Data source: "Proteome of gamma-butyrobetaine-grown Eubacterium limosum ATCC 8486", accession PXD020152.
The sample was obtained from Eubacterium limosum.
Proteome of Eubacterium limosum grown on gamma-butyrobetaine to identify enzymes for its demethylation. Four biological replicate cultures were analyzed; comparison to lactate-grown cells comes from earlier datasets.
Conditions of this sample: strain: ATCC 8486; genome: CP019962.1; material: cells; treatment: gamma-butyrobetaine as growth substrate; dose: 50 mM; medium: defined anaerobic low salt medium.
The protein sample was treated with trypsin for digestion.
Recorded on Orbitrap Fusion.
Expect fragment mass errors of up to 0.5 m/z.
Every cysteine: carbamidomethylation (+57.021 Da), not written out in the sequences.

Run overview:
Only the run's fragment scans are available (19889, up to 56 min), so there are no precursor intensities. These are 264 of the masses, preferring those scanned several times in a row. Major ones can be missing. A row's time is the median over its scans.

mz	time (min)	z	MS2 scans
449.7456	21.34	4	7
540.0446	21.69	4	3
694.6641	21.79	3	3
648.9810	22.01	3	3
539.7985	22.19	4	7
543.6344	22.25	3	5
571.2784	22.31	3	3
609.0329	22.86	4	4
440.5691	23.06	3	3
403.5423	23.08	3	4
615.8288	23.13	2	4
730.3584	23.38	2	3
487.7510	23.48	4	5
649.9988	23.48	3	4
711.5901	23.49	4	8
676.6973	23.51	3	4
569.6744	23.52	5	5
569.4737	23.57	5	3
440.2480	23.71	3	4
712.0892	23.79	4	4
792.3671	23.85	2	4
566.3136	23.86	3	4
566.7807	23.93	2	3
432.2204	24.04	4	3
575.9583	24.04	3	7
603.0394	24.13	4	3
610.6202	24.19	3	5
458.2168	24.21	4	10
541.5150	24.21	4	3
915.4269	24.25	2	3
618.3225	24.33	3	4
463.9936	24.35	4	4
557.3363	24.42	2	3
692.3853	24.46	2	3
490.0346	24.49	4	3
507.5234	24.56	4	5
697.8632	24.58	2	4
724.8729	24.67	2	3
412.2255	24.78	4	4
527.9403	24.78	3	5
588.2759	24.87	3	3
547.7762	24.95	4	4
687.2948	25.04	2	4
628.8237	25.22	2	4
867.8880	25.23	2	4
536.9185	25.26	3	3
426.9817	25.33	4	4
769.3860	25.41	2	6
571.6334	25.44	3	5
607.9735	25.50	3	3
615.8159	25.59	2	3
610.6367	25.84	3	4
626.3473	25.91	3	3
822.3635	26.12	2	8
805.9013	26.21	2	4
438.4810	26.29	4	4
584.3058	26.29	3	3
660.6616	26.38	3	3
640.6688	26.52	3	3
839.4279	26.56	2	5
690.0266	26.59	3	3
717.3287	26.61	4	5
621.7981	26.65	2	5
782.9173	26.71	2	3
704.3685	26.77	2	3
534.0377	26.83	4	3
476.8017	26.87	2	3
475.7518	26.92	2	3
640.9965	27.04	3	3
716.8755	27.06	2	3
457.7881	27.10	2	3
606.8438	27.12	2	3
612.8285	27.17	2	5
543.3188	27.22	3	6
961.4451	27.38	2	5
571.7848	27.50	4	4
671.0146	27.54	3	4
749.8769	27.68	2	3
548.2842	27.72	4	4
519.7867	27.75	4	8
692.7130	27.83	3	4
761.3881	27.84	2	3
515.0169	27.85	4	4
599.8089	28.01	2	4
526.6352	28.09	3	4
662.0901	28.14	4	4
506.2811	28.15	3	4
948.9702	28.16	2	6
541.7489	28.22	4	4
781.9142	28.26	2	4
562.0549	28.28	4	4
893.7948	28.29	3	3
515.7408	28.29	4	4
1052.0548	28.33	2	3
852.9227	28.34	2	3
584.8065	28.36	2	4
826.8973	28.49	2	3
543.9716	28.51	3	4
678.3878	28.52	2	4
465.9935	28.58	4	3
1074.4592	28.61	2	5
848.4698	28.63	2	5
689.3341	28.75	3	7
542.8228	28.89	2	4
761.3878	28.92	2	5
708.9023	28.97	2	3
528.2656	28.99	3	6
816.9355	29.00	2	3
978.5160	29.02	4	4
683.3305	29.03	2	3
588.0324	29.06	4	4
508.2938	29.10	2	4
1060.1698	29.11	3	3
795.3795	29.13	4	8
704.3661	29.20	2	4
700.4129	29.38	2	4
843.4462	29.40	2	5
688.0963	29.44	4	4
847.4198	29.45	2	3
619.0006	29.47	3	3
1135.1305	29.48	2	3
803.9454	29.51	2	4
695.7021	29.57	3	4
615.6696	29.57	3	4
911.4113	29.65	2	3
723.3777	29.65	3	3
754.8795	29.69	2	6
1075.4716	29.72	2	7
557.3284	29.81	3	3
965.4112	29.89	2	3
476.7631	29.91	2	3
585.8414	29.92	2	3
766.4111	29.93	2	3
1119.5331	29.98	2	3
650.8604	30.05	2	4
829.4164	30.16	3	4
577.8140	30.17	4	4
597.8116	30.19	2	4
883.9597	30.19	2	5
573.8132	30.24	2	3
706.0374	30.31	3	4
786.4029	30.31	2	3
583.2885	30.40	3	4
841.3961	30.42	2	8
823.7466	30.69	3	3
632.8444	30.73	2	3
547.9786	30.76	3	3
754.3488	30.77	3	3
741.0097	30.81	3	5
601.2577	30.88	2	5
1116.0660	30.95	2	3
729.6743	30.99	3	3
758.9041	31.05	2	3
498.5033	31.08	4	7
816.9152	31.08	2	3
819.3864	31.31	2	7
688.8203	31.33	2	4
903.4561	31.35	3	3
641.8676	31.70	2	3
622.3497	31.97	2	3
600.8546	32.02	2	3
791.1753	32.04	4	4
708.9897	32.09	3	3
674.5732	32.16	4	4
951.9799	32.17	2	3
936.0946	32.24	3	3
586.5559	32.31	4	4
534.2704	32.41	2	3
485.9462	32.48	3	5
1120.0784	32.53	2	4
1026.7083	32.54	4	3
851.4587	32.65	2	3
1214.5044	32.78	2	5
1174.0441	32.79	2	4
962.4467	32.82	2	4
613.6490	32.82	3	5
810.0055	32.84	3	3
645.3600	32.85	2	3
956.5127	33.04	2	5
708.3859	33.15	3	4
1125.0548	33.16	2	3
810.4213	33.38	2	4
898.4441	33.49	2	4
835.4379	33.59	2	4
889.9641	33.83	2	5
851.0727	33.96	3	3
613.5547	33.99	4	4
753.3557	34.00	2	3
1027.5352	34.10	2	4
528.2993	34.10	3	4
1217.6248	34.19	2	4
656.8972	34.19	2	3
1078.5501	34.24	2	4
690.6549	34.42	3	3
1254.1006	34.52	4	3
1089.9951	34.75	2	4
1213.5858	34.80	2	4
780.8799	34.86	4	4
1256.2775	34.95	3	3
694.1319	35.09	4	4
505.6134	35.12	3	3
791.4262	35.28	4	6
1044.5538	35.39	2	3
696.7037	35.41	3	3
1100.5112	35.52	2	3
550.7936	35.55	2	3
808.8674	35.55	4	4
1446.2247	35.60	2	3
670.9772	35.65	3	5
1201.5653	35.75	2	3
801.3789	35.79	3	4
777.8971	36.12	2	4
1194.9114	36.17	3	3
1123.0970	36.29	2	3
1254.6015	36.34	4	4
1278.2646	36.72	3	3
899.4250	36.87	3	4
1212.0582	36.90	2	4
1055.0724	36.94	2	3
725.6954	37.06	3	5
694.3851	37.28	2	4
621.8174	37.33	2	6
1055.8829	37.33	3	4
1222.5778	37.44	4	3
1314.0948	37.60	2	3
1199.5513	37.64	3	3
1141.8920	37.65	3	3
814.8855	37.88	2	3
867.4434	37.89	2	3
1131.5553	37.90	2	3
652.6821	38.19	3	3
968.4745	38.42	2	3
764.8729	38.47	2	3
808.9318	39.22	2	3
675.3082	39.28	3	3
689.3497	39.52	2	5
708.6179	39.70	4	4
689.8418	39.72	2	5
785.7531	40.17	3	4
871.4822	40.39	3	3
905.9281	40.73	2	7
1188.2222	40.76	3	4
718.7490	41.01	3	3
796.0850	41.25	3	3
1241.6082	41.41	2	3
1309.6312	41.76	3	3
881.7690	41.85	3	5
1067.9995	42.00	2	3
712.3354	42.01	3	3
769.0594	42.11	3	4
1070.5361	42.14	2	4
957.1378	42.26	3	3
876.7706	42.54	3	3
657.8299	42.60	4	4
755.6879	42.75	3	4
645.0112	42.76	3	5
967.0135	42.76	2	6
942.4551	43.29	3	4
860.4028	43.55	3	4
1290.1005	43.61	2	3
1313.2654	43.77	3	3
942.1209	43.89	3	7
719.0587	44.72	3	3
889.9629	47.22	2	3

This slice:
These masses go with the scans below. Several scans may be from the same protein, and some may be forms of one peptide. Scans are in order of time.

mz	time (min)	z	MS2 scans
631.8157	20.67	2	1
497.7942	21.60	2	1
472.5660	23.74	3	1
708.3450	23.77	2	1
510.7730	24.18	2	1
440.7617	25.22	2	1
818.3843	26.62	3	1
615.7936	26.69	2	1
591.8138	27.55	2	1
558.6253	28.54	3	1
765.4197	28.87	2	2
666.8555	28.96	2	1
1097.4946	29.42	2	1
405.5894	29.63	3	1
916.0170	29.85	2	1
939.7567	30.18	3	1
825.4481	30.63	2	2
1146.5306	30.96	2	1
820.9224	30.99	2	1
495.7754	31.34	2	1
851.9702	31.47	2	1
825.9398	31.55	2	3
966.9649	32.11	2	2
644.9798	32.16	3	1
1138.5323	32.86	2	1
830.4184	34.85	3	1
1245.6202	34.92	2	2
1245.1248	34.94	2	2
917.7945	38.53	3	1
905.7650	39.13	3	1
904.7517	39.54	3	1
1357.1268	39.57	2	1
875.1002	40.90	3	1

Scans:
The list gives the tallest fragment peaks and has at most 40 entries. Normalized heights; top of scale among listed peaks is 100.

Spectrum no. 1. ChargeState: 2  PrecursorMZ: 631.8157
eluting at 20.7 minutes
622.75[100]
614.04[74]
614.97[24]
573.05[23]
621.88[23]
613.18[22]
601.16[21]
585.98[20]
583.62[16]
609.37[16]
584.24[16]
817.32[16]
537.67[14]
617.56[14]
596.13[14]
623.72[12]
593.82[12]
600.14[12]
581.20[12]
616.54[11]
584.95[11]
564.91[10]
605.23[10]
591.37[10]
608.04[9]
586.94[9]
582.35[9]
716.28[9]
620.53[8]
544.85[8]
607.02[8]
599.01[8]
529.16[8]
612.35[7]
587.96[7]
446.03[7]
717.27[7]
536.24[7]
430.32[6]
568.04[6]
Top candidate: TSEQTDGNAVIK
Match confidence: 0.99
Source protein: ABC transporter substrate-binding protein (B2M23_01030, A0AAC9QRG6)
Peak assignments: 430.32 (y4+); 716.28 (y7+); 817.32 (y8+); 446.03 (b4+); 529.16 (b5-H2O+); 622.75 (p-H2O++)

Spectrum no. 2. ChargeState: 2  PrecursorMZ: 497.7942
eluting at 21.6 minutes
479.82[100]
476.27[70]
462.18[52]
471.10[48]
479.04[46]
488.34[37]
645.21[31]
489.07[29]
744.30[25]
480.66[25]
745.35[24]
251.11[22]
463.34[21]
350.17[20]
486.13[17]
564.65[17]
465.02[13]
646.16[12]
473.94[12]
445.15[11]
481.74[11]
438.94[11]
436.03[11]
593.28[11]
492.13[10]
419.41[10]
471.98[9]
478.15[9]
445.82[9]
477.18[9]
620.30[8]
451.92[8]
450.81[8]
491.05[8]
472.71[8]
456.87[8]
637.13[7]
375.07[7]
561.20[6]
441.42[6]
Top candidate: LHVIVSGNR
Match confidence: 0.99
Source protein: Corrinoid activation enzyme RamQ (ramQ, P0DX10)
Peak assignments: 645.21 (y6+); 744.30 (y7+); 441.42 (y8++); 251.11 (b2+); 350.17 (b3+); 445.15 (b4-H2O+); 488.34 (p-H2O++); 646.16 (y6+ M+1)

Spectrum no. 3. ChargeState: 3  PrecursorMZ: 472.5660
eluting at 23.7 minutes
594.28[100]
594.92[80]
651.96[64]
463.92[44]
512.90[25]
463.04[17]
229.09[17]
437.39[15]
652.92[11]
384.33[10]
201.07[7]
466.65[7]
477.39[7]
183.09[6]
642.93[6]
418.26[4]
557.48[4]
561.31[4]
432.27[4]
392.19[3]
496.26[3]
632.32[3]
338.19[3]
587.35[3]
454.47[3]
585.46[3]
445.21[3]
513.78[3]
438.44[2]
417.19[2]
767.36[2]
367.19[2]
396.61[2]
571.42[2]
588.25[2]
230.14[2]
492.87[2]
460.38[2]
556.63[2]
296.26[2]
Top candidate: IDYAGEGPESLHK
Match confidence: 0.90
Source protein: Corrinoid activation enzyme RamQ (ramQ, P0DX10)
Peak assignments: 767.36 (y7+); 384.33 (y7++); 477.39 (y9++); 512.90 (y10++); 594.28 (y11++); 651.96 (y12++); 229.09 (b2+); 392.19 (b3+); 463.04 (b4+); 445.21 (b4-H2O+); 201.07 (a2+)

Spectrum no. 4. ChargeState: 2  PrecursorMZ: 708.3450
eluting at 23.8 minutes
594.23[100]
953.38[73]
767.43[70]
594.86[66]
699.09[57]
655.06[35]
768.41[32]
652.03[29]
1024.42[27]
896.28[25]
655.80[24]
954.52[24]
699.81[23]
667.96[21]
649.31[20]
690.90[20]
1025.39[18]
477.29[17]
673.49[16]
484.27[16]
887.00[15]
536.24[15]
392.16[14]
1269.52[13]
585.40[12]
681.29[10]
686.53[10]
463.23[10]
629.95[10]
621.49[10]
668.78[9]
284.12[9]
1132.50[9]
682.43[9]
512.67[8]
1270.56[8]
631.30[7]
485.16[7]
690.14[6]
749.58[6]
The same neutral mass as scan 3, at another charge and at about the same time. Recurring here: scan 3's b3+, b4+, y7+, y9++, y10++, y11++ and y12++.
Top candidate: IDYAGEGPESLHK
Match confidence: 0.99
Source protein: Corrinoid activation enzyme RamQ (ramQ, P0DX10)
Peak assignments: 284.12 (y2+); 484.27 (y4+); 767.43 (y7+); 896.28 (y8+); 953.38 (y9+); 477.29 (y9++); 1024.42 (y10+); 512.67 (y10++); 594.23 (y11++); 652.03 (y12++); 392.16 (b3+); 463.23 (b4+); 649.31 (b6+); 1132.50 (b11+); 1269.52 (b12+); 749.58 (y7-H2O+); 585.40 (y11-H2O++); 631.30 (b6-H2O+); 699.09 (p-H2O++); 485.16 (y4+ M+1); 768.41 (y7+ M+1); 954.52 (y9+ M+1); 1025.39 (y10+ M+1); 1270.56 (b12+ M+1)

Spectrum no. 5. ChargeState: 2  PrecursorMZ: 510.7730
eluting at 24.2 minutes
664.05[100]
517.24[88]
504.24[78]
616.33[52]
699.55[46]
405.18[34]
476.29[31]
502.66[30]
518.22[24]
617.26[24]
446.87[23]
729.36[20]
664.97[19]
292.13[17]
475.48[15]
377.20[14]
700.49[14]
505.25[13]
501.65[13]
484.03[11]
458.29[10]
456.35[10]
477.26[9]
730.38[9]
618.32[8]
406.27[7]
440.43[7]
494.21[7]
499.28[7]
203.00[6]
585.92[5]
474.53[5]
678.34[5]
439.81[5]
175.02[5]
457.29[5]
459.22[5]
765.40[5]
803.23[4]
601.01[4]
Top candidate: AGYLVPSDAK
Match confidence: 0.99
Source protein: Large ribosomal subunit protein bL35 (rpmI, A0A0U3FYK5)
Peak assignments: 517.24 (y5+); 616.33 (y6+); 729.36 (y7+); 446.87 (y8++); 475.48 (y9++); 292.13 (b3+); 405.18 (b4+); 504.24 (b5+); 803.23 (b8+); 499.28 (y5-H2O+); 377.20 (a4+); 501.65 (p-H2O++); 502.66 (p-NH3++); 406.27 (b4+ M+1); 505.25 (b5+ M+1); 518.22 (y5+ M+1); 617.26 (y6+ M+1); 730.38 (y7+ M+1)

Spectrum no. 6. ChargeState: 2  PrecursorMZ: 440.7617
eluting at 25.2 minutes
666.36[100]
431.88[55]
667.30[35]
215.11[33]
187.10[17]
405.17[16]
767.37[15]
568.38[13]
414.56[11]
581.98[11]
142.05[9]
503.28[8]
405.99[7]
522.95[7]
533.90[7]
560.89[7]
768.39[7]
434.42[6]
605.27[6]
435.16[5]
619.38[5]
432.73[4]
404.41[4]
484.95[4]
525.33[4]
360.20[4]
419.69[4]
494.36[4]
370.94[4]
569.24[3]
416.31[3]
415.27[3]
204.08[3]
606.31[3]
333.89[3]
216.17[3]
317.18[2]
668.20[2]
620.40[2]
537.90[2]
Top candidate: ITYSVIGK
Match confidence: 0.99
Source protein: Corrinoid activation enzyme RamQ (ramQ, P0DX10)
Peak assignments: 204.08 (y2+); 317.18 (y3+); 416.31 (y4+); 503.28 (y5+); 666.36 (y6+); 767.37 (y7+); 215.11 (b2+); 360.20 (b3-H2O+); 187.10 (a2+ or y2-NH3+); 431.88 (p-H2O++); 667.30 (y6+ M+1); 768.39 (y7+ M+1)

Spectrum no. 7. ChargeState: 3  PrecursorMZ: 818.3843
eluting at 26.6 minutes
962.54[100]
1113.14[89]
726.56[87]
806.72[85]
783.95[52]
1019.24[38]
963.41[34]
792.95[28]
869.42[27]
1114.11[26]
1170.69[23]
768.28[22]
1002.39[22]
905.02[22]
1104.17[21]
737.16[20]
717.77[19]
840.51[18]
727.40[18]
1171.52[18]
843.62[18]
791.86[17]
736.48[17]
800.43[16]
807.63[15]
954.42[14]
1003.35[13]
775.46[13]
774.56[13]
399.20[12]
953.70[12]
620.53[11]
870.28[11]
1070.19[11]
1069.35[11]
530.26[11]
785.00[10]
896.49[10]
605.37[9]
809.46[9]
Top candidate: IDSTLDEIDPDNKQTYDQNTK
Match confidence: 0.99
Source protein: ABC transporter substrate-binding protein (B2M23_01030, A0AAC9QRG6)
Peak assignments: 605.37 (y5+); 768.28 (y6+); 869.42 (y7+); 620.53 (y10++); 726.56 (y12++); 783.95 (y13++); 840.51 (y14++); 905.02 (y15++); 962.54 (y16++); 1019.24 (y17++); 1069.35 (y18++); 1113.14 (y19++); 1170.69 (y20++); 530.26 (b5+); 1002.39 (b9+); 792.95 (b14++); 843.62 (b15++); 399.20 (b4-H2O+); 870.28 (y7+ M+1); 1003.35 (b9+ M+1)

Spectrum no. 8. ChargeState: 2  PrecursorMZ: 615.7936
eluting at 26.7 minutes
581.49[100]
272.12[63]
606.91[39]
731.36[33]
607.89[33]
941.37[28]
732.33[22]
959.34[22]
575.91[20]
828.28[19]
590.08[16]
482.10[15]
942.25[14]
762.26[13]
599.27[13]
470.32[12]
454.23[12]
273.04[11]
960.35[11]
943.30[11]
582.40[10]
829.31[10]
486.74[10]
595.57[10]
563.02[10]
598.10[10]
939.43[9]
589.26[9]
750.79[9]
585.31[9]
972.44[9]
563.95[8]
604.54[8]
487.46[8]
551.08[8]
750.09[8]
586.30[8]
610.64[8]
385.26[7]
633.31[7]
Top candidate: EEAGICN(deam)AIPR
Match confidence: 0.95
Source protein: Corrinoid activation enzyme RamQ (ramQ, P0DX10)
Peak assignments: 272.12 (y2+); 385.26 (y3+); 731.36 (y6+); 972.44 (y9+); 486.74 (y9++); 959.34 (b9+); 482.10 (b5-H2O+); 828.28 (b8-H2O+); 941.37 (b9-H2O+); 606.91 (p-H2O++); 942.25 (b9-H2O+ M+1); 960.35 (b9+ M+1)

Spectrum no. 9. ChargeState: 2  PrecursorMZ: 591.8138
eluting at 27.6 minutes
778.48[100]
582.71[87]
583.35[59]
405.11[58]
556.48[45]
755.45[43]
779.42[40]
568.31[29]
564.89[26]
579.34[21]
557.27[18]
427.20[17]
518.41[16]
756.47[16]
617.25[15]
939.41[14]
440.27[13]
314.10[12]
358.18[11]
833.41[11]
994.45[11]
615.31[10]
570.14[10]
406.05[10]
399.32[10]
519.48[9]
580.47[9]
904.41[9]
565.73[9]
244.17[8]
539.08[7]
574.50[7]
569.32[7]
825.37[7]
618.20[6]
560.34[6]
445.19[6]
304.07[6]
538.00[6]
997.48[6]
Top candidate: GMDTPLPINPK
Match confidence: 0.99
Source protein: Corrinoid activation enzyme RamQ (ramQ, P0DX10)
Peak assignments: 244.17 (y2+); 358.18 (y3+); 568.31 (y5+); 778.48 (y7+); 440.27 (y8++); 994.45 (y9+); 304.07 (b3+); 405.11 (b4+); 615.31 (b6+); 825.37 (b8+); 939.41 (b9+); 582.71 (p-H2O++); 406.05 (b4+ M+1); 569.32 (y5+ M+1); 779.42 (y7+ M+1)

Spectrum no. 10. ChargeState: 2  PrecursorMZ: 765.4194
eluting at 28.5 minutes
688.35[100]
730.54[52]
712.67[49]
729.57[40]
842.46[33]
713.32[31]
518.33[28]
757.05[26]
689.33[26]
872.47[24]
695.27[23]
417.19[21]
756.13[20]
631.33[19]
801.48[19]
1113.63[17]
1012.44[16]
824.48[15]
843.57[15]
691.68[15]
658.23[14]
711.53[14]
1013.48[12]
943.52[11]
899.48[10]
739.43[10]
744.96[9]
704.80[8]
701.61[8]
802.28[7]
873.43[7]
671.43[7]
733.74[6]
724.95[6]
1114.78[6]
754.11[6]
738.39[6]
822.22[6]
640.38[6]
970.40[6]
Top candidate: IASSDIAAIGITNQR
Match confidence: 0.99
Source protein: ATP:glycerol 3-phosphotransferase (glpK, A0ABT5UJ67)
Peak assignments: 417.19 (y3+); 518.33 (y4+); 631.33 (y5+); 688.35 (y6+); 801.48 (y7+); 872.47 (y8+); 943.52 (y9+); 658.23 (b7+); 729.57 (b8+); 842.46 (b9+); 899.48 (b10+); 1012.44 (b11+); 1113.63 (b12+); 671.43 (y6-NH3+); 640.38 (b7-H2O+); 824.48 (b9-H2O+); 689.33 (y6+ M+1); 802.28 (y7+ M+1); 843.57 (b9+ M+1); 873.43 (y8+ M+1); 1013.48 (b11+ M+1); 1114.78 (b12+ M+1)

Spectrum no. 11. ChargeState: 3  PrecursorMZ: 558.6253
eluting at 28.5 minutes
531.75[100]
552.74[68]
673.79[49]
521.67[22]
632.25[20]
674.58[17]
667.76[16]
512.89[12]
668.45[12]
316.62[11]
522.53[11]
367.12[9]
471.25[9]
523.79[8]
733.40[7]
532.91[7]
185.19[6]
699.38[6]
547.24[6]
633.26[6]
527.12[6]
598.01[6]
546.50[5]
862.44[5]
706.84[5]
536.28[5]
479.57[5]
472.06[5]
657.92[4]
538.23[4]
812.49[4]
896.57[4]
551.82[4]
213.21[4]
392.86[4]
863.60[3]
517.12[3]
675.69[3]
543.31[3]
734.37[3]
Top candidate: no peptide assigned

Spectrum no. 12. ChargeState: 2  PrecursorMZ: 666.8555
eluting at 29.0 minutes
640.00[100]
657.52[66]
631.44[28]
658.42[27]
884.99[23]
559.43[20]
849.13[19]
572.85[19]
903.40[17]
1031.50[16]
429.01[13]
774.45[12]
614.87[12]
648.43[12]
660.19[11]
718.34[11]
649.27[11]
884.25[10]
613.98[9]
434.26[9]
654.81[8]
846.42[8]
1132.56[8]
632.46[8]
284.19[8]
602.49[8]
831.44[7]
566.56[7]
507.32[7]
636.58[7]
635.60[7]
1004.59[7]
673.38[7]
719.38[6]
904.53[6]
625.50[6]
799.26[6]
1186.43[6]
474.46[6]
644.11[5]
Top candidate: TSIQETAQDVLK
Match confidence: 0.99
Source protein: Phage holin (B2M23_11410, A0AAC9QUZ8)
Peak assignments: 474.46 (y4+); 602.49 (y5+); 673.38 (y6+); 774.45 (y7+); 903.40 (y8+); 1031.50 (y9+); 572.85 (y10++); 559.43 (b5+); 660.19 (b6+); 1186.43 (b11+); 507.32 (y9-H2O++); 284.19 (b3-H2O+); 831.44 (a8+); 657.52 (p-H2O++); 904.53 (y8+ M+1)

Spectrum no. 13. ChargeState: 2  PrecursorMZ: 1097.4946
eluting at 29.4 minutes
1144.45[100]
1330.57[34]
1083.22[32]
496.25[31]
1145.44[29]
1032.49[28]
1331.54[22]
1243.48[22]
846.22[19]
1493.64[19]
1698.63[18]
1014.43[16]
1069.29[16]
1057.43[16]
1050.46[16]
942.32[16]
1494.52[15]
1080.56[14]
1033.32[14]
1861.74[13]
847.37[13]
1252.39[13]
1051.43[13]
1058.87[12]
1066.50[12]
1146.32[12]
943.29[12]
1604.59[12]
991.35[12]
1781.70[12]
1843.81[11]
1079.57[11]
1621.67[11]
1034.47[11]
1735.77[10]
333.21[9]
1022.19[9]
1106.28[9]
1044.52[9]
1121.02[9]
Top candidate: EVLACQYSVSDGM(ox)EIYASR
Match confidence: 0.99
Source protein: Corrinoid activation enzyme RamQ (ramQ, P0DX10)
Peak assignments: 333.21 (y3+); 496.25 (y4+); 942.32 (y8+); 1057.43 (y9+); 1144.45 (y10+); 1243.48 (y11+); 1330.57 (y12+); 1493.64 (y13+); 1621.67 (y14+); 1781.70 (y15+); 1050.46 (b9+); 1252.39 (b11+); 1698.63 (b15+); 1861.74 (b16+); 1604.59 (y14-NH3+); 846.22 (b7-H2O+); 1032.49 (b9-H2O+); 1843.81 (b16-H2O+); 1033.32 (b9-H2O+ M+1); 1051.43 (b9+ M+1); 1145.44 (y10+ M+1); 1331.54 (y12+ M+1); 1494.52 (y13+ M+1)

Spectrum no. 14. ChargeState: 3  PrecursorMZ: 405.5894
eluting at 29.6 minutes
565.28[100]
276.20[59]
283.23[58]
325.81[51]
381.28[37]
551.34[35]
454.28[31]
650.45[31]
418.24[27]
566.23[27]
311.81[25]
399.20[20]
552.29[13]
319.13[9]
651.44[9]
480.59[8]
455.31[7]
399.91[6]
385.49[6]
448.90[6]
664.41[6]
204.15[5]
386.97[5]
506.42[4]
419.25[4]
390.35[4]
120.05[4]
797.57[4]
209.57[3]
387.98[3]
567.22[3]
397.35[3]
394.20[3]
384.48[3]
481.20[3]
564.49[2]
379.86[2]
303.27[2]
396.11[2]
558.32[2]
Top candidate: KLLVPVFVDGK
Match confidence: 0.99
Source protein: Nicotinate phosphoribosyltransferase (B2M23_05935, A0AAC9QT03)
Peak assignments: 204.15 (y2+); 319.13 (y3+); 418.24 (y4+); 209.57 (y4++); 565.28 (y5+); 283.23 (y5++); 664.41 (y6+); 381.28 (y7++); 454.28 (b4+); 551.34 (b5+); 276.20 (b5++); 650.45 (b6+); 325.81 (b6++); 797.57 (b7+); 399.20 (b7++); 448.90 (b8++); 506.42 (b9++); 390.35 (b7-H2O++); 120.05 (Imm-F); 419.25 (y4+ M+1); 455.31 (b4+ M+1); 552.29 (b5+ M+1); 566.23 (y5+ M+1); 651.44 (b6+ M+1)

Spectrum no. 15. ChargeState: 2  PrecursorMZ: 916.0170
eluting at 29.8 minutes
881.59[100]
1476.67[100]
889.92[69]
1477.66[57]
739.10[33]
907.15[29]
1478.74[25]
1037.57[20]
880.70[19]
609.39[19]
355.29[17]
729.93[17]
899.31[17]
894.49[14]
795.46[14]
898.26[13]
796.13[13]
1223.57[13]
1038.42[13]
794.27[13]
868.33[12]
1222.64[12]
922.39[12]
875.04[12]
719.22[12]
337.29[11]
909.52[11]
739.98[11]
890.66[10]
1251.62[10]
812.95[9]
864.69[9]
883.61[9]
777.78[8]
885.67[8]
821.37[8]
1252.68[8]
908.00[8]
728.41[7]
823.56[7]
Top candidate: KLIPQTIDTPDYSVLK
Match confidence: 0.45
Other contenders: KLIPQTLDTPDYSVLK (0.45)
Mass alone cannot separate the I and L versions.
Source protein: Corrinoid activation enzyme RamQ (ramQ, P0DX10)
Peak assignments, taking the likeliest candidate: 609.39 (y5+); 821.37 (y7+); 922.39 (y8+); 1037.57 (y9+); 1251.62 (y11+); 1476.67 (y13+); 739.10 (y13++); 795.46 (y14++); 355.29 (b3+); 794.27 (b7+); 909.52 (b8+); 1222.64 (b11+); 729.93 (y13-H2O++); 337.29 (b3-H2O+); 907.15 (p-H2O++); 1038.42 (y9+ M+1); 1252.68 (y11+ M+1); 1477.66 (y13+ M+1)

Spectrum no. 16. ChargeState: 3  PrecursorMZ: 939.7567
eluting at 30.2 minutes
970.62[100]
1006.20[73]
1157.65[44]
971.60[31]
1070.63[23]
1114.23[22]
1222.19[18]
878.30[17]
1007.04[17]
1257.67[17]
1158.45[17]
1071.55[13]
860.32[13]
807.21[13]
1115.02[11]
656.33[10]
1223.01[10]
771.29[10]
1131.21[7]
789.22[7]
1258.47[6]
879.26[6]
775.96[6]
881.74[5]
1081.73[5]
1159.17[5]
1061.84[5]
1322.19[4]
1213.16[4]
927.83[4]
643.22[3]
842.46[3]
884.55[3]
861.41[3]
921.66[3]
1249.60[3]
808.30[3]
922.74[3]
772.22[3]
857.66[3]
Top candidate: SSEAESSEAPEYDEHVWLDPQNAVK
Match confidence: 0.99
Source protein: ABC transporter substrate-binding protein (B2M23_01030, A0AAC9QRG6)
Peak assignments: 656.33 (y6+); 771.29 (y7+); 884.55 (y8+); 775.96 (y13++); 857.66 (y14++); 970.62 (y16++); 1006.20 (y17++); 1114.23 (y19++); 1157.65 (y20++); 1222.19 (y21++); 1257.67 (y22++); 1322.19 (y23++); 807.21 (b8+); 878.30 (b9+); 1081.73 (b19++); 789.22 (b8-H2O+); 860.32 (b9-H2O+); 1070.63 (y9+ or y18++); 772.22 (y7+ M+1); 808.30 (b8+ M+1); 861.41 (b9-H2O+ M+1); 879.26 (b9+ M+1)

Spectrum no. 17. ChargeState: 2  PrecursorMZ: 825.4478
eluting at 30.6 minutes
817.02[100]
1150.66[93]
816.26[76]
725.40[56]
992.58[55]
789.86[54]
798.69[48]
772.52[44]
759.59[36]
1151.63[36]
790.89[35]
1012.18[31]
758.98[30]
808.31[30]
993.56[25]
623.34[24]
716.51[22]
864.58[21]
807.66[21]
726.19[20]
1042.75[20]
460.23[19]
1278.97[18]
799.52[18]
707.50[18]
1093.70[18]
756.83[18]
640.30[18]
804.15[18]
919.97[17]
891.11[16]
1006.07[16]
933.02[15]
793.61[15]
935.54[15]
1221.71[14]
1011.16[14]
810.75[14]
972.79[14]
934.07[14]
Top candidate: SIGNGAGTGAQLYLLSK
Match confidence: 0.99
Source protein: Corrinoid activation enzyme RamQ (ramQ, P0DX10)
Peak assignments: 460.23 (y4+); 623.34 (y5+); 864.58 (y7+); 935.54 (y8+); 992.58 (y9+); 1093.70 (y10+); 1150.66 (y11+); 1221.71 (y12+); 725.40 (y15++); 716.51 (y15-H2O++); 640.30 (b8-H2O+); 816.26 (p-H2O++); 993.56 (y9+ M+1); 1151.63 (y11+ M+1)

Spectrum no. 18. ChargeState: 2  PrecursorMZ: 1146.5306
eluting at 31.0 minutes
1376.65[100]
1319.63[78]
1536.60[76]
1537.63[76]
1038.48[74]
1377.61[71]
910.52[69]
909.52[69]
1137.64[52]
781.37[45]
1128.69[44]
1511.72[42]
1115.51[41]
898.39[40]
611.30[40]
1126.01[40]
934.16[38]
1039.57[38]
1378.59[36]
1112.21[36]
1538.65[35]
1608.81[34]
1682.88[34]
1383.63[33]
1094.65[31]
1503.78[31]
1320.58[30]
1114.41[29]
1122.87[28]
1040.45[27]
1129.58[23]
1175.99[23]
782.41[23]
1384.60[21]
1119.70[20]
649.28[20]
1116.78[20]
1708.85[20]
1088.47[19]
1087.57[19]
Top candidate: YYVASTACGPALEGAGLTM(ox)GMR
Match confidence: 0.45
Other contenders: YYVASTACGPALEGAGLTMGM(ox)R (0.45)
Too few site-determining ions to place the modification firmly.
Source protein: Corrinoid activation enzyme RamQ (ramQ, P0DX10)
Peak assignments, taking the likeliest candidate: 611.30 (y5+); 781.37 (y7+); 909.52 (y9+); 1038.48 (y10+); 1319.63 (y13+); 1376.65 (y14+); 1536.60 (y15+); 1708.85 (y17+); 934.16 (y19++); 1383.63 (b13+); 1511.72 (b15+); 898.39 (b8-H2O+ or y18++); 1137.64 (p-H2O++); 782.41 (y7+ M+1); 1039.57 (y10+ M+1); 1320.58 (y13+ M+1); 1377.61 (y14+ M+1); 1384.60 (b13+ M+1); 1537.63 (y15+ M+1)

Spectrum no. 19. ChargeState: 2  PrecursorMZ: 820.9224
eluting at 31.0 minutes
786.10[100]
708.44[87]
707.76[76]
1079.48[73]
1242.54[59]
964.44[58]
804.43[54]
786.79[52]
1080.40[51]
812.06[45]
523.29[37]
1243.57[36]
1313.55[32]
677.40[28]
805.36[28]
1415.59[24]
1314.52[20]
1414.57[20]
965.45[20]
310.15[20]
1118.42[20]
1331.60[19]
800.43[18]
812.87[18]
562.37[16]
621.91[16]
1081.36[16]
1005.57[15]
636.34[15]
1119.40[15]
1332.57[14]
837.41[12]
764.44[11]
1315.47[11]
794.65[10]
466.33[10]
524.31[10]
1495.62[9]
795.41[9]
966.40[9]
Top candidate: LITAYDCPALGGVYK
Match confidence: 0.99
Source protein: Nicotinate phosphoribosyltransferase (B2M23_05935, A0AAC9QT03)
Peak assignments: 466.33 (y4+); 523.29 (y5+); 636.34 (y6+); 804.43 (y8+); 964.44 (y9+); 1079.48 (y10+); 1242.54 (y11+); 621.91 (y11++); 1313.55 (y12+); 1414.57 (y13+); 707.76 (y13++); 764.44 (y14++); 562.37 (b5+); 677.40 (b6+); 837.41 (b7+); 1005.57 (b9+); 1118.42 (b10+); 1331.60 (b13+); 310.15 (y2+ or b3-H2O+); 812.06 (p-H2O++); 524.31 (y5+ M+1); 805.36 (y8+ M+1); 965.45 (y9+ M+1); 1080.40 (y10+ M+1); 1119.40 (b10+ M+1); 1243.57 (y11+ M+1); 1314.52 (y12+ M+1); 1332.57 (b13+ M+1)

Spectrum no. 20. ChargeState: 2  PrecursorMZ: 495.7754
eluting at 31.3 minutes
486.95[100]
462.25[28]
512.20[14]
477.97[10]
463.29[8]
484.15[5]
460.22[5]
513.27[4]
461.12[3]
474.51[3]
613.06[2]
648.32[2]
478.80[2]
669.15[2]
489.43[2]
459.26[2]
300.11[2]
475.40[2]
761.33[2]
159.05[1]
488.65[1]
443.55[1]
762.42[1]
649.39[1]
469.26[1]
Top candidate: QTLWPAFK
Match confidence: 0.90
Source protein: Nicotinate phosphoribosyltransferase (B2M23_05935, A0AAC9QT03)
Peak assignments: 462.25 (y4+); 648.32 (y5+); 512.20 (b4-NH3+); 486.95 (p-H2O++); 463.29 (y4+ M+1); 513.27 (b4-NH3+ M+1); 649.39 (y5+ M+1)

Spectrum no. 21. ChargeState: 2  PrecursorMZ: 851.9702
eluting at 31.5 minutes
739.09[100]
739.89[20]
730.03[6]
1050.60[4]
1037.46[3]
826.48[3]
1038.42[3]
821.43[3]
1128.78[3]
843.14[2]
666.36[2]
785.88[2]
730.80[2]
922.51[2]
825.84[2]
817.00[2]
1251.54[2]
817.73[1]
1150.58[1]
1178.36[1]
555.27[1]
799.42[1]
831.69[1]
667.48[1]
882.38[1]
Top candidate: LIPQTIDTPDYSVLK
Match confidence: 0.45
Other contenders: LIPQTLDTPDYSVLK (0.45)
Mass alone cannot separate the I and L versions.
Source protein: Corrinoid activation enzyme RamQ (ramQ, P0DX10)
Peak assignments, taking the likeliest candidate: 821.43 (y7+); 1037.46 (y9+); 739.09 (y13++); 666.36 (b6+); 730.03 (y13-H2O++); 843.14 (p-H2O++); 667.48 (b6+ M+1)

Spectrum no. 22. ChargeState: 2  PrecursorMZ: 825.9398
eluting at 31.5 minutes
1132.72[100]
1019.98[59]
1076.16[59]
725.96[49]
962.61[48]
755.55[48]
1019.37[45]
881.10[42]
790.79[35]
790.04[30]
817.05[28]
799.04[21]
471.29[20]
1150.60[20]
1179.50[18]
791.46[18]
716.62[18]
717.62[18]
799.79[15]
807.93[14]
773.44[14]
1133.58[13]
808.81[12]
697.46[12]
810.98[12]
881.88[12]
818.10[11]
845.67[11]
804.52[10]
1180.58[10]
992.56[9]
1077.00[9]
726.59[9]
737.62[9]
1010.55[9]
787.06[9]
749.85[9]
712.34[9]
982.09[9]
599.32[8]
Top candidate: SIGN(deam)GAGTGAQLYLLSK
Match confidence: 0.45
Other contenders: none of these (0.55)
Source protein: Corrinoid activation enzyme RamQ (ramQ, P0DX10), if the peptide is right
Peak assignments: 992.56 (y9+); 1150.60 (y11+); 697.46 (y14++); 725.96 (y15++); 1010.55 (b12-H2O+); 817.05 (p-H2O++)

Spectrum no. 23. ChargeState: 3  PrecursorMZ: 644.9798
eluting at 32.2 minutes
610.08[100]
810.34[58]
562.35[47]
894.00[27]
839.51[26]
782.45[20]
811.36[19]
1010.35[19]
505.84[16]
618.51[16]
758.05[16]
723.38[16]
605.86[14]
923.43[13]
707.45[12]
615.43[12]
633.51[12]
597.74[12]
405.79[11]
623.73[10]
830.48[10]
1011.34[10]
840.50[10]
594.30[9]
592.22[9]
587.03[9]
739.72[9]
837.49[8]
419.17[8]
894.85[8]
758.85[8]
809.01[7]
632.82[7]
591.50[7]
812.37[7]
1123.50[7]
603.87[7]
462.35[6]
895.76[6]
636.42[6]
Top candidate: AAIYTGCCLLSENYGIK
Match confidence: 0.99
Source protein: Corrinoid activation enzyme RamQ (ramQ, P0DX10)
Peak assignments: 594.30 (y5+); 723.38 (y6+); 810.34 (y7+); 405.79 (y7++); 923.43 (y8+); 707.45 (y12++); 758.05 (y13++); 839.51 (y14++); 419.17 (b4+); 1010.35 (b9+); 505.84 (b9++); 1123.50 (b10+); 562.35 (b10++); 605.86 (b11++); 809.01 (b14++); 837.49 (b15++); 894.00 (b16++); 830.48 (y14-H2O++); 811.36 (y7+ M+1); 1011.34 (b9+ M+1)

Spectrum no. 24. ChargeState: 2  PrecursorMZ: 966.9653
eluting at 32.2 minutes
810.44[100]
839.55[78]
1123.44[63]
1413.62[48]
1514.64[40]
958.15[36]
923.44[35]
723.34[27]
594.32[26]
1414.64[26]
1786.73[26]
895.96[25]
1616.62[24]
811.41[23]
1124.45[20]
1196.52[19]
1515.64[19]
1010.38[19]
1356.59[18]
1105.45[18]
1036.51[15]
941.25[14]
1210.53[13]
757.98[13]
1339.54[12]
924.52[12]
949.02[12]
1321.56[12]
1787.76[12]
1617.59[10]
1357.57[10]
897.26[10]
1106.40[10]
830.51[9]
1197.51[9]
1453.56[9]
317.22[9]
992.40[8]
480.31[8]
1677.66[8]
Same neutral mass as scan 23, in a different charge state and at about the same time. The peaks in common include scan 23's b9+, b10+, y5+, y6+, y7+, y8+, y13++ and y14++.
Top candidate: AAIYTGCCLLSENYGIK
Match confidence: 0.99
Source protein: Corrinoid activation enzyme RamQ (ramQ, P0DX10)
Peak assignments: 317.22 (y3+); 480.31 (y4+); 594.32 (y5+); 723.34 (y6+); 810.44 (y7+); 923.44 (y8+); 1036.51 (y9+); 1196.52 (y10+); 1356.59 (y11+); 1413.62 (y12+); 1514.64 (y13+); 757.98 (y13++); 1677.66 (y14+); 839.55 (y14++); 895.96 (y15++); 897.26 (b8+); 1010.38 (b9+); 1123.44 (b10+); 1210.53 (b11+); 1339.54 (b12+); 1453.56 (b13+); 1616.62 (b14+); 1786.73 (b16+); 830.51 (y14-H2O++); 992.40 (b9-H2O+); 1105.45 (b10-H2O+); 1321.56 (b12-H2O+); 958.15 (p-H2O++); 811.41 (y7+ M+1); 924.52 (y8+ M+1); 1106.40 (b10-H2O+ M+1); 1124.45 (b10+ M+1); 1197.51 (y10+ M+1); 1357.57 (y11+ M+1); 1414.64 (y12+ M+1); 1515.64 (y13+ M+1); 1617.59 (b14+ M+1); 1787.76 (b16+ M+1)

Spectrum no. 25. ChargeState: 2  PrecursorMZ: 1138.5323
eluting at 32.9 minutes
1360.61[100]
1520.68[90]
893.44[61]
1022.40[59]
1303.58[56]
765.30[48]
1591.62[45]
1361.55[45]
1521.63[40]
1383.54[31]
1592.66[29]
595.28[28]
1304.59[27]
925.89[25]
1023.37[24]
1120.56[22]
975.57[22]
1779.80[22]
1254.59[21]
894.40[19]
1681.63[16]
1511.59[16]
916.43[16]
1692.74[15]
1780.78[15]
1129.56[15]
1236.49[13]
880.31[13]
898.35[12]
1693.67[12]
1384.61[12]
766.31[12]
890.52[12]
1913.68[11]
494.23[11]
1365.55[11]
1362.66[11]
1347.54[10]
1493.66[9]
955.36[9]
Top candidate: YYVASTACGPALEGAGLTMGMR
Match confidence: 0.99
Source protein: Corrinoid activation enzyme RamQ (ramQ, P0DX10)
Peak assignments: 494.23 (y4+); 595.28 (y5+); 765.30 (y7+); 893.44 (y9+); 1022.40 (y10+); 1303.58 (y13+); 1360.61 (y14+); 1520.68 (y15+); 1591.62 (y16+); 1692.74 (y17+); 1779.80 (y18+); 890.52 (y18++); 925.89 (y19++); 975.57 (y20++); 916.43 (b8+); 1254.59 (b12+); 1383.54 (b13+); 1511.59 (b15+); 1681.63 (b17+); 1913.68 (b19+); 898.35 (b8-H2O+); 955.36 (b9-H2O+); 1236.49 (b12-H2O+); 1365.55 (b13-H2O+); 1493.66 (b15-H2O+); 1129.56 (p-H2O++); 766.31 (y7+ M+1); 894.40 (y9+ M+1); 1023.37 (y10+ M+1); 1304.59 (y13+ M+1); 1361.55 (y14+ M+1); 1384.61 (b13+ M+1); 1521.63 (y15+ M+1); 1592.66 (y16+ M+1); 1693.67 (y17+ M+1); 1780.78 (y18+ M+1)

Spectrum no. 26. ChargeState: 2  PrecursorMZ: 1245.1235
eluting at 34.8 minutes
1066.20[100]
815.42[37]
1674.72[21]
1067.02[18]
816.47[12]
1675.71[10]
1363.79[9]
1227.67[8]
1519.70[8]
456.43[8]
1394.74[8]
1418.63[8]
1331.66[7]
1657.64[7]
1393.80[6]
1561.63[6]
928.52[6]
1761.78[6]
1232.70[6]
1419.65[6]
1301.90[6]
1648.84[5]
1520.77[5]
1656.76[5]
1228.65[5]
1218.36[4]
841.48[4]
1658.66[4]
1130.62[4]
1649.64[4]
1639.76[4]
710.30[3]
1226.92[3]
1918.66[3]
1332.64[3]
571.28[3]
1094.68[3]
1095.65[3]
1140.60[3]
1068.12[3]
Top candidate: EQAASQILETSSNSDLPFDPIVK
Match confidence: 0.90
Source protein: Corrinoid activation enzyme RamQ (ramQ, P0DX10)
Peak assignments: 456.43 (y4+); 571.28 (y5+); 815.42 (y7+); 928.52 (y8+); 1130.62 (y10+); 1331.66 (y12+); 1519.70 (y14+); 1648.84 (y15+); 1761.78 (y16+); 841.48 (b8+); 1561.63 (b15+); 1674.72 (b16+); 710.30 (b7-H2O+); 1140.60 (b11-H2O+); 1656.76 (b16-H2O+); 1657.64 (b16-NH3+); 1227.67 (y11-NH3+ or b12-H2O+); 816.47 (y7+ M+1); 1332.64 (y12+ M+1); 1520.77 (y14+ M+1); 1658.66 (b16-NH3+ M+1); 1675.71 (b16+ M+1)

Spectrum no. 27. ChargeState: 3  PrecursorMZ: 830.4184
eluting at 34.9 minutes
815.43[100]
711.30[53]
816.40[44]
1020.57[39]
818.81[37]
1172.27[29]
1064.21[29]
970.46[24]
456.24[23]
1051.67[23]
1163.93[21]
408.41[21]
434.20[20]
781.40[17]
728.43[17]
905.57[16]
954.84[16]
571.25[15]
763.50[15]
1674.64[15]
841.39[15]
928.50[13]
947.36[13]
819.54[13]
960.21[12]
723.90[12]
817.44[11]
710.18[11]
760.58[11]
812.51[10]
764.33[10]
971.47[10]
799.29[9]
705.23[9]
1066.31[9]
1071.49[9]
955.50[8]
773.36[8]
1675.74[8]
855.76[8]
The same neutral mass as scan 26, in a different charge state and at about the same time. Shared peaks include that scan's b8+, b16+, y4+, y5+, y7+ and y8+.
Top candidate: EQAASQILETSSNSDLPFDPIVK
Match confidence: 0.90
Source protein: Corrinoid activation enzyme RamQ (ramQ, P0DX10)
Peak assignments: 456.24 (y4+); 571.25 (y5+); 815.43 (y7+); 408.41 (y7++); 928.50 (y8+); 760.58 (y14++); 728.43 (b7+); 841.39 (b8+); 970.46 (b9+); 1071.49 (b10+); 723.90 (b14++); 781.40 (b15++); 1674.64 (b16+); 960.21 (b18++); 1066.31 (b20++); 1172.27 (b22++); 711.30 (b7-NH3+); 710.18 (y13++ or b7-H2O+); 816.40 (y7+ M+1); 971.47 (b9+ M+1); 1675.74 (b16+ M+1)

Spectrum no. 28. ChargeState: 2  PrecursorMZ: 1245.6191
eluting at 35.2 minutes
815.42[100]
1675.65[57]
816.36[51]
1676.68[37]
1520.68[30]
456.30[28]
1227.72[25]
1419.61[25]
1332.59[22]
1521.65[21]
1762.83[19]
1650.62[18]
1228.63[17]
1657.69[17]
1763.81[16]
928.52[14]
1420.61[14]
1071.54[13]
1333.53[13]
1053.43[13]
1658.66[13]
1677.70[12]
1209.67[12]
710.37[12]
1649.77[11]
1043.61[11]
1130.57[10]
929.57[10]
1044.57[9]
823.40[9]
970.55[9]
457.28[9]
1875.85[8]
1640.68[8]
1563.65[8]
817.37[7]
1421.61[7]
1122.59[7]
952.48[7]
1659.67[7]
Relative to scan 27, this peptide measures about 0.99 Da heavier. Recurring here: scan 27's b9+, b10+, y4+, y7+ and y8+.
Top candidate: EQAASQILETSSN(deam)SDLPFDPIVK
Match confidence: 0.95
Source protein: Corrinoid activation enzyme RamQ (ramQ, P0DX10)
Peak assignments: 456.30 (y4+); 815.42 (y7+); 928.52 (y8+); 1043.61 (y9+); 1130.57 (y10+); 1332.59 (y12+); 1419.61 (y13+); 1520.68 (y14+); 1649.77 (y15+); 1762.83 (y16+); 1875.85 (y17+); 970.55 (b9+); 1071.54 (b10+); 1675.65 (b16+); 823.40 (b8-H2O+); 952.48 (b9-H2O+); 1053.43 (b10-H2O+); 1657.69 (b16-H2O+); 710.37 (b7-H2O+ or y13++); 457.28 (y4+ M+1); 816.36 (y7+ M+1); 929.57 (y8+ M+1); 1044.57 (y9+ M+1); 1333.53 (y12+ M+1); 1420.61 (y13+ M+1); 1521.65 (y14+ M+1); 1676.68 (b16+ M+1); 1763.81 (y16+ M+1)

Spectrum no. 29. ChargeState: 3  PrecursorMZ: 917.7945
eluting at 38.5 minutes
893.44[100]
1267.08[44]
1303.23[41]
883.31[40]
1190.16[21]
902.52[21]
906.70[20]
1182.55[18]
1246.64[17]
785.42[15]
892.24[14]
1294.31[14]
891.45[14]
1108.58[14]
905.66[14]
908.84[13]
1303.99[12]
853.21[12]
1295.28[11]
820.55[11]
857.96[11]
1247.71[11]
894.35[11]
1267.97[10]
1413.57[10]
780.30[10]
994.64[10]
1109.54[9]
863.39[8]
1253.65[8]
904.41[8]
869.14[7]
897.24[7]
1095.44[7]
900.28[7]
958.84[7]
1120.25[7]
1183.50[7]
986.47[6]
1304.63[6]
Top candidate: KLLDEAGLQDAAICASSDLDEYLIK
Match confidence: 0.90
Source protein: Nicotinate phosphoribosyltransferase (B2M23_05935, A0AAC9QT03)
Peak assignments: 780.30 (y6+); 893.44 (y7+); 1095.44 (y9+); 1182.55 (y10+); 1253.65 (y11+); 1413.57 (y12+); 892.24 (y16++); 785.42 (b15++); 986.47 (b19++); 1108.58 (b21++); 1303.23 (b24++); 883.31 (y16-H2O++); 863.39 (b17-H2O++); 1294.31 (b24-H2O++); 1190.16 (b22++ or y22-H2O++); 1246.64 (b23++ or y23-H2O++); 894.35 (y7+ M+1); 1183.50 (y10+ M+1)

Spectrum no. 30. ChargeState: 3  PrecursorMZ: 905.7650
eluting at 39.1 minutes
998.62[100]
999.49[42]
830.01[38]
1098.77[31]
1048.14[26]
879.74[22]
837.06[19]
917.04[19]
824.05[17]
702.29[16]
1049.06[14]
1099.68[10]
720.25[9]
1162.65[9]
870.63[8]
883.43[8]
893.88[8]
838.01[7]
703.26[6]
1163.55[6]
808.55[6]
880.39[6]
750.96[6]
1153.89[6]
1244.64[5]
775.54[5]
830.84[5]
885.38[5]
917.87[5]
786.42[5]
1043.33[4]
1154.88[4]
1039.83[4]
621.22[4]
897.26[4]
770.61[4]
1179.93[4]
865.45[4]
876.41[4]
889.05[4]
Top candidate: DIYQTVYCGN(deam)STMAHLFLELNPK
Match confidence: 0.75
Other contenders: DIYQTVYCGNSTMAHLFLELN(deam)PK (0.10); none of these (0.15)
Too few site-determining ions to place the modification firmly.
Source protein: Corrinoid activation enzyme RamQ (ramQ, P0DX10)
Peak assignments, taking the likeliest candidate: 750.96 (y13++); 808.55 (y14++); 837.06 (y15++); 917.04 (y16++); 998.62 (y17++); 1048.14 (y18++); 1098.77 (y19++); 1162.65 (y20++); 830.01 (y21+++); 621.22 (b5+); 720.25 (b6+); 883.43 (b7+); 1043.33 (b8+); 865.45 (b7-H2O+); 702.29 (b12++ or b6-H2O+)

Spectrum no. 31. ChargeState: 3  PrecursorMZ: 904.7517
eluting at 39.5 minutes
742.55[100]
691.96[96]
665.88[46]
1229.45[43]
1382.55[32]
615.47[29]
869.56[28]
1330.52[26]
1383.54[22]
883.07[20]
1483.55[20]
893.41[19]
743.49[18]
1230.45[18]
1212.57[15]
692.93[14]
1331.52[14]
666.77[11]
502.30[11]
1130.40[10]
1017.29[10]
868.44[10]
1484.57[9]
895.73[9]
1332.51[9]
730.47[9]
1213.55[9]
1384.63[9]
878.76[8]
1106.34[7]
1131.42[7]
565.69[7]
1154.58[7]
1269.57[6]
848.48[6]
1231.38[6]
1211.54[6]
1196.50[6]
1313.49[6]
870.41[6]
Top candidate: CYSLNYTDLVTPMCTYDLDVLR
Match confidence: 0.90
Source protein: Corrinoid activation enzyme RamQ (ramQ, P0DX10)
Peak assignments: 502.30 (y4+); 730.47 (y6+); 893.41 (y7+); 1382.55 (y11+); 691.96 (y11++); 1483.55 (y12+); 742.55 (y12++); 848.48 (y14++); 1017.29 (b8+); 1130.40 (b9+); 565.69 (b9++); 1229.45 (b10+); 1330.52 (b11+); 665.88 (b11++); 1269.57 (b21++); 1211.54 (b10-H2O+); 1313.49 (b11-NH3+); 615.47 (y5+ or b10++); 1131.42 (b9+ M+1); 1230.45 (b10+ M+1); 1331.52 (b11+ M+1); 1383.54 (y11+ M+1); 1484.57 (y12+ M+1)

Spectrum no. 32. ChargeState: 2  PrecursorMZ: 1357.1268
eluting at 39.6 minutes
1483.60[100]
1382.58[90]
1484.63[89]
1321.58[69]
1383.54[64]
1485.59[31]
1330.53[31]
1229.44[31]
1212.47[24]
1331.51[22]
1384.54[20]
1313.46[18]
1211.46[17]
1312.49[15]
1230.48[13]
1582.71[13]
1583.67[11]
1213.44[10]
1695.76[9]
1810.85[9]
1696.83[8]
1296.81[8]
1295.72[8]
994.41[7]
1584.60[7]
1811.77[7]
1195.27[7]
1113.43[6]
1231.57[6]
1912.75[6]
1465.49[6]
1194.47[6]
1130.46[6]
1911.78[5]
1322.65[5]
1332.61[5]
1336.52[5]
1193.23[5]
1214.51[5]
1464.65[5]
Top candidate: CYSLNYTDLVTPMCTYDLDVLR as its M+1 isotope
Match confidence: 0.90
Source protein: Corrinoid activation enzyme RamQ (ramQ, P0DX10)
Peak assignments: 994.41 (y8+); 1382.58 (y11+); 1483.60 (y12+); 1582.71 (y13+); 1695.76 (y14+); 1810.85 (y15+); 1911.78 (y16+); 1195.27 (y20++); 1130.46 (b9+); 1229.44 (b10+); 1330.53 (b11+); 1465.49 (y12-H2O+); 1113.43 (b9-NH3+); 1211.46 (b10-H2O+); 1212.47 (b10-NH3+); 1312.49 (b11-H2O+); 1313.46 (b11-NH3+); 1213.44 (b10-NH3+ M+1); 1230.48 (b10+ M+1); 1331.51 (b11+ M+1); 1383.54 (y11+ M+1); 1484.63 (y12+ M+1); 1583.67 (y13+ M+1); 1696.83 (y14+ M+1); 1811.77 (y15+ M+1); 1912.75 (y16+ M+1)

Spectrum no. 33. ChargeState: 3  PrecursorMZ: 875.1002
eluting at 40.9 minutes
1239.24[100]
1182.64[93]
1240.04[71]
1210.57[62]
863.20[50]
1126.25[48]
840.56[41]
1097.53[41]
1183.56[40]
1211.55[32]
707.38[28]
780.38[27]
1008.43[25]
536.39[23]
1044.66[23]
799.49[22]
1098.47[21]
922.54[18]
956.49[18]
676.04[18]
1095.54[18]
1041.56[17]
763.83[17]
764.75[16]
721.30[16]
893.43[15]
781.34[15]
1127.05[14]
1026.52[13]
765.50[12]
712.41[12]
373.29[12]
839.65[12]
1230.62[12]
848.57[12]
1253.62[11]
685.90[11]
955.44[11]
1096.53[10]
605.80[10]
Relative to scan 29, the neutral mass is about 128.08 Da lighter. Recurring here: that scan's y6+, y7+, y9+ and y11+. Shifted by that mass, divided by the ion's charge: that scan's b15++ to 721.30 (b14++ here), b19++ to 922.54 (b18++ here), b21++ to 1044.66 (b20++ here), b24++ to 1239.24 (b23++ here).
Top candidate: LLDEAGLQDAAICASSDLDEYLIK
Match confidence: 0.99
Source protein: Nicotinate phosphoribosyltransferase (B2M23_05935, A0AAC9QT03)
Peak assignments: 373.29 (y3+); 536.39 (y4+); 780.38 (y6+); 893.43 (y7+); 1008.43 (y8+); 1095.54 (y9+); 1253.62 (y11+); 707.38 (y12++); 763.83 (y13++); 956.49 (y17++); 1041.56 (y19++); 712.41 (b7+); 840.56 (b8+); 955.44 (b9+); 1026.52 (b10+); 1097.53 (b11+); 1210.57 (b12+); 605.80 (b12++); 685.90 (b13++); 721.30 (b14++); 922.54 (b18++); 1044.66 (b20++); 1126.25 (b21++); 1239.24 (b23++); 799.49 (y14++ or b16-H2O++); 1182.64 (y10+ or b22++); 781.34 (y6+ M+1); 1096.53 (y9+ M+1); 1098.47 (b11+ M+1); 1211.55 (b12+ M+1)

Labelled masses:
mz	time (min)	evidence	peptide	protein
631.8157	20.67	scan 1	TSEQTDGNAVIK	ABC transporter substrate-binding protein (A0AAC9QRG6)
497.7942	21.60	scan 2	LHVIVSGNR	ramQ
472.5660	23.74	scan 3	IDYAGEGPESLHK	ramQ
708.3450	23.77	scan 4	IDYAGEGPESLHK	ramQ
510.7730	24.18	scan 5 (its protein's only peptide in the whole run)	AGYLVPSDAK	rpmI (rests on one peptide)
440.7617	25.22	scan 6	ITYSVIGK	ramQ
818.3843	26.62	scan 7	IDSTLDEIDPDNKQTYDQNTK	ABC transporter substrate-binding protein (A0AAC9QRG6)
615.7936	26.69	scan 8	EEAGICN(deam)AIPR	ramQ
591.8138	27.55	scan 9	GMDTPLPINPK	ramQ
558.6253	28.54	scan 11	no label	-
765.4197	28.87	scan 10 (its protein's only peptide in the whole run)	IASSDIAAIGITNQR	glpK (rests on one peptide)
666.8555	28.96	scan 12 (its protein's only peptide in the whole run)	TSIQETAQDVLK	Phage holin (A0AAC9QUZ8) (rests on one peptide)
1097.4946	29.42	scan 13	EVLACQYSVSDGM(ox)EIYASR	ramQ
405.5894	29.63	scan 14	KLLVPVFVDGK	Nicotinate phosphoribosyltransferase (A0AAC9QT03)
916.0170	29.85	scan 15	KLIPQTIDTPDYSVLK (I or L uncertain)	ramQ
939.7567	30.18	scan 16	SSEAESSEAPEYDEHVWLDPQNAVK	ABC transporter substrate-binding protein (A0AAC9QRG6)
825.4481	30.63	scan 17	SIGNGAGTGAQLYLLSK	ramQ
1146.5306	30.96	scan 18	YYVASTACGPALEGAGLTM(ox)GMR (site uncertain)	ramQ
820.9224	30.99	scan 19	LITAYDCPALGGVYK	Nicotinate phosphoribosyltransferase (A0AAC9QT03)
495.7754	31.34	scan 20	QTLWPAFK	Nicotinate phosphoribosyltransferase (A0AAC9QT03)
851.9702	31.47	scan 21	LIPQTIDTPDYSVLK (I or L uncertain)	ramQ
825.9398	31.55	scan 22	SIGN(deam)GAGTGAQLYLLSK (only a guess)	ramQ, if the peptide is right
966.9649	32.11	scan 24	AAIYTGCCLLSENYGIK	ramQ
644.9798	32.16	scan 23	AAIYTGCCLLSENYGIK	ramQ
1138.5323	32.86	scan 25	YYVASTACGPALEGAGLTMGMR	ramQ
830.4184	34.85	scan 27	EQAASQILETSSNSDLPFDPIVK	ramQ
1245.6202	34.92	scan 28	EQAASQILETSSN(deam)SDLPFDPIVK	ramQ
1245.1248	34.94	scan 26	EQAASQILETSSNSDLPFDPIVK	ramQ
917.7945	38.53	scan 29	KLLDEAGLQDAAICASSDLDEYLIK	Nicotinate phosphoribosyltransferase (A0AAC9QT03)
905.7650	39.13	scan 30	DIYQTVYCGN(deam)STMAHLFLELNPK (site uncertain)	ramQ
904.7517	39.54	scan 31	CYSLNYTDLVTPMCTYDLDVLR	ramQ
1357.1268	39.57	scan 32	CYSLNYTDLVTPMCTYDLDVLR as its M+1 isotope	ramQ
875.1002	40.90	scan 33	LLDEAGLQDAAICASSDLDEYLIK	Nicotinate phosphoribosyltransferase (A0AAC9QT03)

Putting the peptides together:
- Scans 1, 7 and 16: 3 peptides of ABC transporter substrate-binding protein (B2M23_01030, A0AAC9QRG6). These scans cover residues 29-40, 144-168 and 173-193 of its 328 residues.
- Scans 2, 3, 4, 6, 8, 9, 13, 15, 17, 18, 21, 23, 24, 25, 26, 27, 28, 30, 31 and 32: 14 peptides of Corrinoid activation enzyme RamQ (ramQ, P0DX10). These scans cover residues 56-135, 149-157, 216-228, 254-276, 295-305, 355-376, 392-399, 483-499 and 537-564 of its 593 residues. Scan 22 may belong here too.
- Scans 14, 19, 20, 29 and 33: 5 peptides of Nicotinate phosphoribosyltransferase (B2M23_05935, A0AAC9QT03). These scans cover residues 279-303, 321-335, 412-422 and 442-449 of its 477 residues.